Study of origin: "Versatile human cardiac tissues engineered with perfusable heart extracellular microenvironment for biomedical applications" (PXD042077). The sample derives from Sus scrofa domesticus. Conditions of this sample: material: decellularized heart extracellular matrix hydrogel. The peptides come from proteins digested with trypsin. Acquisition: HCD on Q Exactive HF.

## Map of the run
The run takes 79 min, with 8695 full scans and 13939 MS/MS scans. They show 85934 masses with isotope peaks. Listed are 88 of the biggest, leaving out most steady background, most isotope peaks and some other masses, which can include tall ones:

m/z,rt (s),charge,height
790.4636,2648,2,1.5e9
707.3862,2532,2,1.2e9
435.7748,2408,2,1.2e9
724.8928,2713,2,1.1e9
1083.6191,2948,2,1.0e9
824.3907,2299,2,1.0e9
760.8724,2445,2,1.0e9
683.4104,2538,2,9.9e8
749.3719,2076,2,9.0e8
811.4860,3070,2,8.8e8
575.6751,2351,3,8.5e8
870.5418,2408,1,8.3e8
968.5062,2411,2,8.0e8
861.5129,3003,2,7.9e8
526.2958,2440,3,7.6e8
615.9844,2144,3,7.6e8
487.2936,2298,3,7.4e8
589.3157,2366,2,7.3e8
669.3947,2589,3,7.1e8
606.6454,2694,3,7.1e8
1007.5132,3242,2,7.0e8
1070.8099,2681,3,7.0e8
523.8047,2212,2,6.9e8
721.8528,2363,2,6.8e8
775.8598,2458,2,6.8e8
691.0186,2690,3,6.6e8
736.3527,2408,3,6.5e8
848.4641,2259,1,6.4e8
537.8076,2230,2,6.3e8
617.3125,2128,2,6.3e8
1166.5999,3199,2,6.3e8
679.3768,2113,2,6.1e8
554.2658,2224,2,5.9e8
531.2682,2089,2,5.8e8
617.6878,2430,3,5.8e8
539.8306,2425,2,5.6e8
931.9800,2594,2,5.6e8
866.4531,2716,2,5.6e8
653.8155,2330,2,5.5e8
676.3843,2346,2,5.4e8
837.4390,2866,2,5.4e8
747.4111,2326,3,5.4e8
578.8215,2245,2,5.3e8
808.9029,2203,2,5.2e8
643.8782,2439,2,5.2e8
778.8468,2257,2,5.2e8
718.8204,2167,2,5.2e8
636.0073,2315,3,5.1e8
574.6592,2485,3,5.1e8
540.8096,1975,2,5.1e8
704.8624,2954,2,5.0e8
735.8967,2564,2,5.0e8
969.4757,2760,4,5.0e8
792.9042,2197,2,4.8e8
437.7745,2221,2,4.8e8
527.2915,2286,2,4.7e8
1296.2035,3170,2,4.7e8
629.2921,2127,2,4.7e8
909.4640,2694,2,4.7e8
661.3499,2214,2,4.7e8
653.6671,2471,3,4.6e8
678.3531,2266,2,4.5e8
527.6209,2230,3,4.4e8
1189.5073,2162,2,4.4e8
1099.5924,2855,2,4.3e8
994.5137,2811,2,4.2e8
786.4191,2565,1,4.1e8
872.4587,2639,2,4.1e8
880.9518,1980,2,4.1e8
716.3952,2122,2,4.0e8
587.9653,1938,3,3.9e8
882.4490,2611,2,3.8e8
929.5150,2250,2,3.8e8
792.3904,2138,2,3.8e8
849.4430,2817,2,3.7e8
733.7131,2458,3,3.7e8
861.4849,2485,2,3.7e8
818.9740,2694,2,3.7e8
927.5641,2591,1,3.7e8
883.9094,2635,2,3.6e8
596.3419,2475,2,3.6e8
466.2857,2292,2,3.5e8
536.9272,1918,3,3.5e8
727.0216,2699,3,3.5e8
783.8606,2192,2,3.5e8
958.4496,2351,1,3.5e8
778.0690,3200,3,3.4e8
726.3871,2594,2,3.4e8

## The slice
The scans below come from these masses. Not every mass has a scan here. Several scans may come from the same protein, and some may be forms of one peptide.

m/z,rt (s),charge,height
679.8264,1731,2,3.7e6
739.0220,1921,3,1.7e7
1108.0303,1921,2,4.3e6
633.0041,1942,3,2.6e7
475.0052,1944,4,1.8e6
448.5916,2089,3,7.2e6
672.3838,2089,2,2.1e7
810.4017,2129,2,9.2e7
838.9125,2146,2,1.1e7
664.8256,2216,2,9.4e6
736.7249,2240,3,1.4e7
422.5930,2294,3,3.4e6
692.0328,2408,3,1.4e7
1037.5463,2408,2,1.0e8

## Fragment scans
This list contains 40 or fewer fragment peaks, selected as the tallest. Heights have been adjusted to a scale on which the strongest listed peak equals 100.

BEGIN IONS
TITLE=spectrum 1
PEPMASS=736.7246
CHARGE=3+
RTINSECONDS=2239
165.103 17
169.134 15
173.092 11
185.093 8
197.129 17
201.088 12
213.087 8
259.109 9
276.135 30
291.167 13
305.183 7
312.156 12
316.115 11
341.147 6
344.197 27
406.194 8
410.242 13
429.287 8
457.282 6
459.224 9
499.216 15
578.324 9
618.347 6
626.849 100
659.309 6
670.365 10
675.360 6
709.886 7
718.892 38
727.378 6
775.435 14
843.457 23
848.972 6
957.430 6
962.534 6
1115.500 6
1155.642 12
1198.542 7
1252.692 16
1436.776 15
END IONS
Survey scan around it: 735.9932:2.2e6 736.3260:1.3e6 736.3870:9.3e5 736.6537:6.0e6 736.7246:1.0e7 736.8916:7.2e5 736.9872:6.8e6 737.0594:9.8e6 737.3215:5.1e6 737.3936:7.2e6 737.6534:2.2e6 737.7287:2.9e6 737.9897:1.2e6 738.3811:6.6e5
What each peak is: 291.17 [y3+ +SGK], 406.19 [y4+ +D], 618.35 [y6+ +IV], 843.46 [y8+ +PQ], 1155.64 [y11+ +PSK], 578.32 [y11++], 1252.69 [y12+ +P], 626.85 [y12++], 670.37 [y13++ +S], 1436.78 [y14+ +P], 718.89 [y14++], 775.44 [y15++ +L], 848.97 [y16++ +F], 201.09 [b2+ +AE], 316.12 [b3+ +D], 659.31 [b6+ +PVF], 709.89 [y14-H2O++], 173.09 [a2+], 169.13 [internal-PV-CO], 185.09 [internal-PS], 197.13 [internal-PV], 213.09 [internal-DP], 312.16 [internal-DPV], 344.20 [internal-PVF], 410.24 [internal-PPSK], 457.28 [internal-PVFL], 459.22 [internal-DPVF]
Interpretation: AEDPVFLPSPPSKPQIVDSGK
Match confidence: confident, 99%
Protein: Titin (A0A8D0P1X1)

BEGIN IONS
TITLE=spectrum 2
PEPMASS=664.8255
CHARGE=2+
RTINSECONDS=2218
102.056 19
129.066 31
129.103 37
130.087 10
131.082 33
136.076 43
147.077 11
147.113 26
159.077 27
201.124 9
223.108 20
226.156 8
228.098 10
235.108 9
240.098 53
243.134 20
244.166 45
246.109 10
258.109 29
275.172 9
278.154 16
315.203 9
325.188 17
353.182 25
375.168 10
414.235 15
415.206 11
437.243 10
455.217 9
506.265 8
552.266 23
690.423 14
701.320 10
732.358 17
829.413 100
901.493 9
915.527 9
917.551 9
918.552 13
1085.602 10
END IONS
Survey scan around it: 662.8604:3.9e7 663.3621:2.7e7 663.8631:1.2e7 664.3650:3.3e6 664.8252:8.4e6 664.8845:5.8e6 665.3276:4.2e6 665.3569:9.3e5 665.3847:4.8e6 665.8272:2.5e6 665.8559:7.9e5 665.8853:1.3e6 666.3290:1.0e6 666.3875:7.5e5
What each peak is: 147.11 [y1+ +K], 278.15 [y2+ +M], 506.27 [y4+ +ID], 732.36 [y6+ +PE], 829.41 [y7+ +P], 415.21 [y7++], 258.11 [b2+ +EQ], 129.10 [y1-H2O+], 130.09 [y1-NH3+], 375.17 [y3-H2O+], 240.10 [b2-H2O+], 353.18 [b3-H2O+], 102.06 [a1+], 243.13 [internal-LE], 437.24 [internal-LEPP], 455.22 [internal-PEID], 552.27 [internal-PPEID]
Interpretation: EQLEPPEIDMK
Match confidence: confident, 99%
Protein: Titin (A0A8D0P1X1)
Probably mixed in: KGLDPYNILAPK [z=2] - 244.17 [y2+], 315.20 [y3+], 414.24 [b4+], 915.53 [y8+], 1085.60 [b10+]

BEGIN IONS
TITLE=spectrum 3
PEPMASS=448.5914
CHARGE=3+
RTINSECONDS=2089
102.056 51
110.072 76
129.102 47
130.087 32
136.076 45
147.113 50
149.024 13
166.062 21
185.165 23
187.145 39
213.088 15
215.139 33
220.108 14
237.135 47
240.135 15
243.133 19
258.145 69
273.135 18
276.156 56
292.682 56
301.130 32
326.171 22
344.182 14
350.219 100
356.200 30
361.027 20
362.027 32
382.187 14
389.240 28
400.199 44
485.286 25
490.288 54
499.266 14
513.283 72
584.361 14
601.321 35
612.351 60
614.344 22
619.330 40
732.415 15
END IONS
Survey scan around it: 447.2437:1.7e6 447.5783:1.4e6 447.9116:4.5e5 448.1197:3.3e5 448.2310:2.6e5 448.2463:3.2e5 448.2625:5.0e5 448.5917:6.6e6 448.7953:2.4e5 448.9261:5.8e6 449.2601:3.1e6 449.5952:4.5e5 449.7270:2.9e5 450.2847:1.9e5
What each peak is: 147.11 [y1+ +K], 276.16 [y2+ +E], 389.24 [y3+ +L], 490.29 [y4+ +T], 619.33 [y5+ +E], 732.42 [y6+ +I], 350.22 [b3+ +IVH], 513.28 [b4+ +Y], 612.35 [b5+ +V], 129.10 [y1-H2O+], 130.09 [y1-NH3+], 258.15 [y2-H2O+], 237.14 [y4-NH3++], 601.32 [y5-H2O+], 185.17 [a2+], 485.29 [a4+], 187.15 [internal-TL-CO], 215.14 [internal-TL], 243.13 [internal-IE], 273.14 [internal-HY-CO], 301.13 [internal-HY], 326.17 [internal-IET-H2O], 344.18 [internal-IET], 400.20 [internal-VHY], 499.27 [internal-VHYV], 102.06 [imm(E)], 110.07 [imm(H)], 136.08 [imm(Y)]
Interpretation: IVHYVIETLEK
Match confidence: confident, 99%
Protein: Titin (A0A8D0P1X1)

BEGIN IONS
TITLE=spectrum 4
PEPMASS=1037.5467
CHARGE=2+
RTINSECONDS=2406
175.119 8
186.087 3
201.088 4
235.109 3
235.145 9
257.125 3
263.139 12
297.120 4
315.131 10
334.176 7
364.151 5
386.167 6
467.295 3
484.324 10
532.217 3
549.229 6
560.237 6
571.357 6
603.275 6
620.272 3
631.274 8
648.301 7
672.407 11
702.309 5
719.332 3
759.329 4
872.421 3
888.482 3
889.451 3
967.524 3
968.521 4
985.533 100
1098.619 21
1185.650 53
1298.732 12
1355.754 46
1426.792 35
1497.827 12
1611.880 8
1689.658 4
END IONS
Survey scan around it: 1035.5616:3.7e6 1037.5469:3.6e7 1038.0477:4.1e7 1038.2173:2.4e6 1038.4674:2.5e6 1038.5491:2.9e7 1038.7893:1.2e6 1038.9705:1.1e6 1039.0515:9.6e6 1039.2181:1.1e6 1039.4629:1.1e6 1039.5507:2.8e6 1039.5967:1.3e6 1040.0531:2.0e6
What each peak is: 175.12 [y1+ +R], 484.32 [y4+ +PLV], 571.36 [y5+ +S], 672.41 [y6+ +T], 888.48 [y8+ +SE], 985.53 [y9+ +P], 1098.62 [y10+ +L], 1185.65 [y11+ +S], 1298.73 [y12+ +L], 1355.75 [y13+ +G], 1426.79 [y14+ +A], 1497.83 [y15+ +A], 1611.88 [y16+ +N], 263.14 [b2+ +VY], 334.18 [b3+ +A], 648.30 [b6+ +ENA], 719.33 [b7+ +A], 889.45 [b9+ +GL], 467.30 [y4-NH3+], 967.52 [y9-H2O+], 560.24 [b5-NH3+], 631.27 [b6-NH3+], 702.31 [b7-NH3+], 759.33 [b8-NH3+], 872.42 [b9-NH3+], 235.15 [a2+], 186.09 [internal-NA], 201.09 [internal-AE], 235.11 [internal-YA], 257.13 [internal-NAA], 297.12 [internal-AEN-H2O], 315.13 [internal-AEN], 364.15 [internal-YAE], 386.17 [internal-AENA], 968.52 [y9-H2O+ isotope]
Interpretation: VYAENAAGLSLPSETSPLVR
Match confidence: confident, 99%
Protein: Titin (A0A8D0P1X1)

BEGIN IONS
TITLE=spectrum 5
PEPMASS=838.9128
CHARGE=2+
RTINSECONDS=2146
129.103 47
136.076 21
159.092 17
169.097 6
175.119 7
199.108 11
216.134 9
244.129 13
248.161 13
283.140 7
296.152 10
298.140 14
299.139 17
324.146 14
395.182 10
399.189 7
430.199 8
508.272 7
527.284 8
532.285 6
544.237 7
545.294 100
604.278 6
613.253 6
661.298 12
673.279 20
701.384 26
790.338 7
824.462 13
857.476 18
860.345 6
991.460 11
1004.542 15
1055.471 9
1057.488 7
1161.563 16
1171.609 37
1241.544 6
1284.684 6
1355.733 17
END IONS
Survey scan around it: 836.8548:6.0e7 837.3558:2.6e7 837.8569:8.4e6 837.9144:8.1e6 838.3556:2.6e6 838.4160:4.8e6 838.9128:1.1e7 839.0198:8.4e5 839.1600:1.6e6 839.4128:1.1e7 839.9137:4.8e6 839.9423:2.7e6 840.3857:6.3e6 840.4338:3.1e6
What each peak is: 248.16 [y2+ +TK], 545.29 [y5+ +PAE], 701.38 [y7+ +GV], 857.48 [y9+ +GV], 1004.54 [y10+ +F], 244.13 [b2+ +[Carbamidomethyl]-VS], 544.24 [b5+ +GEN], 673.28 [b6+ +E], 527.28 [y5-H2O+], 283.14 [b3-H2O+], 860.35 [b8-NH3+], 129.10 [a1+], 216.13 [a2+], 169.10 [internal-PA], 298.14 [internal-PAE], 399.19 [internal-PAET]
Interpretation: [Carbamidomethyl]-VSGENEFGVGVPAETK
Match confidence: leaning, 70%
Other possibilities: another sequence or form - doubtful, 30%
Protein: Titin (A0A8D0P1X1), if the peptide is right

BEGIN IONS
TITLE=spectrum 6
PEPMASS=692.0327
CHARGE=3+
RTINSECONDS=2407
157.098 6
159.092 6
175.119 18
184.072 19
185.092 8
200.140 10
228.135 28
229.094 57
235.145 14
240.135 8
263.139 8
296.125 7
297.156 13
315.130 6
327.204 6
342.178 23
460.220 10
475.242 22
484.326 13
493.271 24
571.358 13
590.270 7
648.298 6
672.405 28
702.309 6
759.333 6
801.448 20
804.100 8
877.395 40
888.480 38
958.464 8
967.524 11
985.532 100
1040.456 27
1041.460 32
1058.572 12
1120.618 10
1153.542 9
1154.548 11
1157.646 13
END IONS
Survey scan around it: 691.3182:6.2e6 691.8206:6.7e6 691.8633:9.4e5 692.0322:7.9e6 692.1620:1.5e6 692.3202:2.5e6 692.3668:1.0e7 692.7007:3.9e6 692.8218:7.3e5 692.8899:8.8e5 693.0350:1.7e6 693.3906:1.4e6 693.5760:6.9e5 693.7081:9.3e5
Same neutral mass as scan 4, in a different charge state and at about the same time. The peaks in common include scan 4's b2+, b6+, y1+, y4+, y5+, y6+, y8+ and y9+.
What each peak is: 175.12 [y1+ +R], 484.33 [y4+ +PLV], 571.36 [y5+ +S], 672.41 [y6+ +T], 801.45 [y7+ +E], 888.48 [y8+ +S], 985.53 [y9+ +P], 493.27 [y9++], 263.14 [b2+ +VY], 648.30 [b6+], 967.52 [y9-H2O+], 702.31 [b7-NH3+], 759.33 [b8-NH3+], 958.46 [b10-H2O+], 235.15 [a2+], 157.10 [internal-PS-CO], 185.09 [internal-PS], 315.13 [internal-AEN]
Interpretation: VYAENAAGLSLPSETSPLVR
Match confidence: fairly confident, 90%
Protein: Titin (A0A8D0P1X1)

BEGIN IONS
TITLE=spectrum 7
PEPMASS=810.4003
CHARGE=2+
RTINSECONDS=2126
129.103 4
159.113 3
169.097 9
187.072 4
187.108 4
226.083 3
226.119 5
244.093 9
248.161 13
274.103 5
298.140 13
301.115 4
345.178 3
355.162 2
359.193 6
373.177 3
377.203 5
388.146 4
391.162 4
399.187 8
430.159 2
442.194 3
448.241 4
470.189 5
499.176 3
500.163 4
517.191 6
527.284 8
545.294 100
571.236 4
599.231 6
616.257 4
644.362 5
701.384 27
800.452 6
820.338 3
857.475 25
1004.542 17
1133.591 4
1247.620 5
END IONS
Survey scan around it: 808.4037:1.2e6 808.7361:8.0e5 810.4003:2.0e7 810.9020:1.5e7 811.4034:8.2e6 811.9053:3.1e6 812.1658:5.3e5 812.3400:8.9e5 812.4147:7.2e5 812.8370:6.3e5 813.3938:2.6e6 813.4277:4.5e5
What each peak is: 248.16 [y2+ +TK], 377.20 [y3+ +E], 448.24 [y4+ +A], 545.29 [y5+ +P], 644.36 [y6+ +V], 701.38 [y7+ +G], 800.45 [y8+ +V], 857.48 [y9+ +G], 1004.54 [y10+ +F], 1133.59 [y11+ +E], 1247.62 [y12+ +N], 187.11 [b2+ +VS], 616.26 [b6+], 129.10 [y1-H2O+], 359.19 [y3-H2O+], 527.28 [y5-H2O+], 169.10 [b2-H2O+], 226.12 [b3-H2O+], 355.16 [b4-H2O+], 470.19 [b5-NH3+], 599.23 [b6-NH3+], 159.11 [a2+], 187.07 [internal-GE], 226.08 [internal-EN-H2O], 244.09 [internal-EN], 274.10 [internal-SGE], 298.14 [internal-PAE], 301.12 [internal-GEN], 388.15 [internal-SGEN], 391.16 [internal-NEF], 399.19 [internal-PAET], 430.16 [internal-GENE]
Interpretation: VSGENEFGVGVPAETK
Match confidence: confident, 99%
Protein: Titin (A0A8D0P1X1)

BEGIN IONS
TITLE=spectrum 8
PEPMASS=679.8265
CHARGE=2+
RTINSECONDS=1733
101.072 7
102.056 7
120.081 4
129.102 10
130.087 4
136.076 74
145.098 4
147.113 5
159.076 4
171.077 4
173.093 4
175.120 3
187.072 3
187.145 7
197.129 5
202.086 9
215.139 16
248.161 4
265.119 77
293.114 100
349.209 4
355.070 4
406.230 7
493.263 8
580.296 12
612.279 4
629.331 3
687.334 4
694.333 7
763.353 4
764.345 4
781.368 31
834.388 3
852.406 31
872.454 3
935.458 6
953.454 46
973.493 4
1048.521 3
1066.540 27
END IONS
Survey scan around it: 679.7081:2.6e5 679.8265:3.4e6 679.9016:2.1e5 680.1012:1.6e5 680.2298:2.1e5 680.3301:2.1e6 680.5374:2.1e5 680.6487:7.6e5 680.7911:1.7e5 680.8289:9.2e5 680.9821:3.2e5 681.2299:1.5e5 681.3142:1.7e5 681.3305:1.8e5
What each peak is: 147.11 [y1+ +K], 248.16 [y2+ +T], 349.21 [y3+ +T], 406.23 [y4+ +G], 493.26 [y5+ +S], 580.30 [y6+ +S], 694.33 [y7+ +N], 781.37 [y8+ +S], 852.41 [y9+ +A], 953.45 [y10+ +T], 1066.54 [y11+ +I], 293.11 [b2+ +YE], 129.10 [y1-H2O+], 130.09 [y1-NH3+], 763.35 [y8-H2O+], 764.35 [y8-NH3+], 834.39 [y9-H2O+], 1048.52 [y11-H2O+], 265.12 [a2+], 145.10 [internal-TA-CO], 159.08 [internal-AS], 173.09 [internal-TA], 187.15 [internal-IT-CO], 197.13 [internal-IT-H2O], 215.14 [internal-IT], 102.06 [imm(E)], 136.08 [imm(Y)]
Interpretation: YEITASNSSGTTK
Match confidence: confident, 99%
Protein: Titin (A0A8D0P1X1)

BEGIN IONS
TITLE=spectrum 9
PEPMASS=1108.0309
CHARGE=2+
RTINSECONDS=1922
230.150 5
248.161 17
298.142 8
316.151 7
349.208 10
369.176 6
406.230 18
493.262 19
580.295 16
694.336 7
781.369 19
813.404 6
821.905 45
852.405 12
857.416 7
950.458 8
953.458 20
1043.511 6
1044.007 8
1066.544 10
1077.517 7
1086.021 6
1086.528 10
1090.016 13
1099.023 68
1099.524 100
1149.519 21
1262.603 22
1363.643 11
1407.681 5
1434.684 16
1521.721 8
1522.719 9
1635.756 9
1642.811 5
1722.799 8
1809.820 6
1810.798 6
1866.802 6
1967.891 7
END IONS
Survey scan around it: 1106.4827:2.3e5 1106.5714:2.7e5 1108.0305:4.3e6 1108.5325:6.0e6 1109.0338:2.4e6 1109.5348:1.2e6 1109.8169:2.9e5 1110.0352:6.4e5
Relative to scan 8, the neutral mass is about 856.41 Da heavier. The peaks in common include that scan's y4+, y5+, y6+, y7+, y8+, y9+, y10+ and y11+. Moved by the same mass: scan 8's b2+ to 1149.52 (b11+ here).
What each peak is: 248.16 [y2+ +TK], 349.21 [y3+ +T], 406.23 [y4+ +G], 493.26 [y5+ +S], 580.30 [y6+ +S], 694.34 [y7+ +N], 781.37 [y8+ +S], 852.41 [y9+ +A], 953.46 [y10+ +T], 1066.54 [y11+ +I], 1642.81 [y16+], 821.91 [y16++], 950.46 [y19++ +AAD], 1043.51 [y21++ +SV], 316.15 [b3+ +ESV], 857.42 [b9+], 1149.52 [b11+ +YE], 1262.60 [b12+ +I], 1363.64 [b13+ +T], 1434.68 [b14+ +A], 1521.72 [b15+ +S], 1635.76 [b16+ +N], 1722.80 [b17+ +S], 1809.82 [b18+ +S], 1967.89 [b20+ +GT], 230.15 [y2-H2O+], 298.14 [b3-H2O+], 369.18 [b4-H2O+], 1099.02 [precursor-H2O++], 1099.52 [precursor-NH3++], 1044.01 [y21++ isotope], 1522.72 [b15+ isotope]
Interpretation: ESVAADAGRYEITASNSSGTTK
Match confidence: confident, 99%
Protein: Titin (A0A8D0P1X1)

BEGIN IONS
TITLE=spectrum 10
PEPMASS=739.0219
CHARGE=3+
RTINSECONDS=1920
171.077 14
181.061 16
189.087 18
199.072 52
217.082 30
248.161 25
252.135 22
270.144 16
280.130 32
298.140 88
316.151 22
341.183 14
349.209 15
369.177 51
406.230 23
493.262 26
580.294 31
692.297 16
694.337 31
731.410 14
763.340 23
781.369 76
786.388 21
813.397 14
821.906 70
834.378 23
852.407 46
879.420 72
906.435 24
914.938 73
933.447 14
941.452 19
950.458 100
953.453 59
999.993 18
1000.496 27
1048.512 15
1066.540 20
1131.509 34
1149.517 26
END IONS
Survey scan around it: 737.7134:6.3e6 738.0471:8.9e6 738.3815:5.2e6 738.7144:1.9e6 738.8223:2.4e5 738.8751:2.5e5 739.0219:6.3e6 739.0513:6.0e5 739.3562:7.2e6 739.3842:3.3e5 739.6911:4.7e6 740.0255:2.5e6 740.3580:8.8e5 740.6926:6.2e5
The same neutral mass as scan 9, at another charge and at about the same time. The peaks in common include that scan's y6+, y7+, y8+, y9+, y10+, y11+, y16++ and y19++.
What each peak is: 248.16 [y2+ +TK], 349.21 [y3+ +T], 406.23 [y4+ +G], 493.26 [y5+ +S], 580.29 [y6+ +S], 694.34 [y7+ +N], 781.37 [y8+ +S], 852.41 [y9+ +A], 953.45 [y10+ +T], 1066.54 [y11+ +I], 786.39 [y15++], 821.91 [y16++ +A], 879.42 [y17++ +D], 914.94 [y18++ +A], 950.46 [y19++ +A], 999.99 [y20++ +V], 217.08 [b2+ +ES], 316.15 [b3+ +V], 1149.52 [b11+], 813.40 [y16-NH3++], 941.45 [y19-H2O++], 199.07 [b2-H2O+], 298.14 [b3-H2O+], 369.18 [b4-H2O+], 1131.51 [b11-H2O+], 189.09 [a2+], 1000.50 [y20++ isotope]
Interpretation: ESVAADAGRYEITASNSSGTTK
Match confidence: confident, 99%
Protein: Titin (A0A8D0P1X1)

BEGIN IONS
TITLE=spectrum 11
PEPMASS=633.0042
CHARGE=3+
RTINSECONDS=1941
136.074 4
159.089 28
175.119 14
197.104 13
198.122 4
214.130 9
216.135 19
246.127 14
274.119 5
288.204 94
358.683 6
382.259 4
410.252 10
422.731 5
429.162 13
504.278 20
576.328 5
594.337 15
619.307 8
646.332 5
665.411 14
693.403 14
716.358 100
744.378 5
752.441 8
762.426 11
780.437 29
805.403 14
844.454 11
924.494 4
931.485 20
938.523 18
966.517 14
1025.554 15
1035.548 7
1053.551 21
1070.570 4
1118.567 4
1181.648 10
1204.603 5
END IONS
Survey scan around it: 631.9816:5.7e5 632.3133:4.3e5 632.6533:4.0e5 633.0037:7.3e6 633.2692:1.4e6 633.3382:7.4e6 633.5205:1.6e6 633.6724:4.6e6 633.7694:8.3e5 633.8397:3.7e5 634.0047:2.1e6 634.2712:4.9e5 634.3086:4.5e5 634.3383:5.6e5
What each peak is: 175.12 [y1+ +R], 288.20 [y2+ +L], 504.28 [y4+ +TD], 619.31 [y5+ +D], 716.36 [y6+ +P], 358.68 [y6++], 844.45 [y7+ +K], 422.73 [y7++], 931.49 [y8+ +S], 1204.60 [y10+ +SW], 744.38 [y13++ +PSV], 214.13 [b2+ +GR], 410.25 [b4+ +PV], 594.34 [b6+ +PS], 693.40 [b7+ +V], 780.44 [b8+ +S], 966.52 [b9+ +W], 1053.55 [b10+ +S], 1181.65 [b11+ +K], 805.40 [b15++], 197.10 [b2-NH3+], 576.33 [b6-H2O+], 762.43 [b8-H2O+], 1035.55 [b10-H2O+], 382.26 [a4+], 665.41 [a7+], 752.44 [a8+], 938.52 [a9+], 1025.55 [a10+], 198.12 [internal-SK-H2O], 216.14 [internal-SK], 274.12 [internal-SW], 429.16 [internal-PDTD], 159.09 [imm(W)]
Interpretation: GRPVPSVSWSKPDTDLR
Match confidence: confident, 99%
Protein: Titin (A0A8D0P1X1)

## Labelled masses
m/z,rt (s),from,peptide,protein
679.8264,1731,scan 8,YEITASNSSGTTK,Titin (A0A8D0P1X1)
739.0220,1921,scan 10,ESVAADAGRYEITASNSSGTTK,Titin (A0A8D0P1X1)
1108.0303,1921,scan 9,ESVAADAGRYEITASNSSGTTK,Titin (A0A8D0P1X1)
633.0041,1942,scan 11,GRPVPSVSWSKPDTDLR,Titin (A0A8D0P1X1)
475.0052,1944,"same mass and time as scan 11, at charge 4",GRPVPSVSWSKPDTDLR,Titin (A0A8D0P1X1)
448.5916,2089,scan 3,IVHYVIETLEK,Titin (A0A8D0P1X1)
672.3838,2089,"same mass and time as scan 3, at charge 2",IVHYVIETLEK,Titin (A0A8D0P1X1)
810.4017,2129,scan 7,VSGENEFGVGVPAETK,Titin (A0A8D0P1X1)
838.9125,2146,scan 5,[Carbamidomethyl]-VSGENEFGVGVPAETK (uncertain),"Titin (A0A8D0P1X1), if the peptide is right"
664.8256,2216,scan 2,EQLEPPEIDMK,Titin (A0A8D0P1X1)
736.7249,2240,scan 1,AEDPVFLPSPPSKPQIVDSGK,Titin (A0A8D0P1X1)
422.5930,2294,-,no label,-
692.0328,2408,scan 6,VYAENAAGLSLPSETSPLVR,Titin (A0A8D0P1X1)
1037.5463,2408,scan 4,VYAENAAGLSLPSETSPLVR,Titin (A0A8D0P1X1)

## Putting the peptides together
- Scans 1, 2, 3, 4, 6, 7, 8, 9, 10 and 11: 8 peptides of Titin (A0A8D0P1X1). These scans cover residues 19665-19705, 19820-19836, 19959-19974, 20014-20024, 20077-20087 and 20146-20167 of its 27034 residues. Scan 5 may belong here too.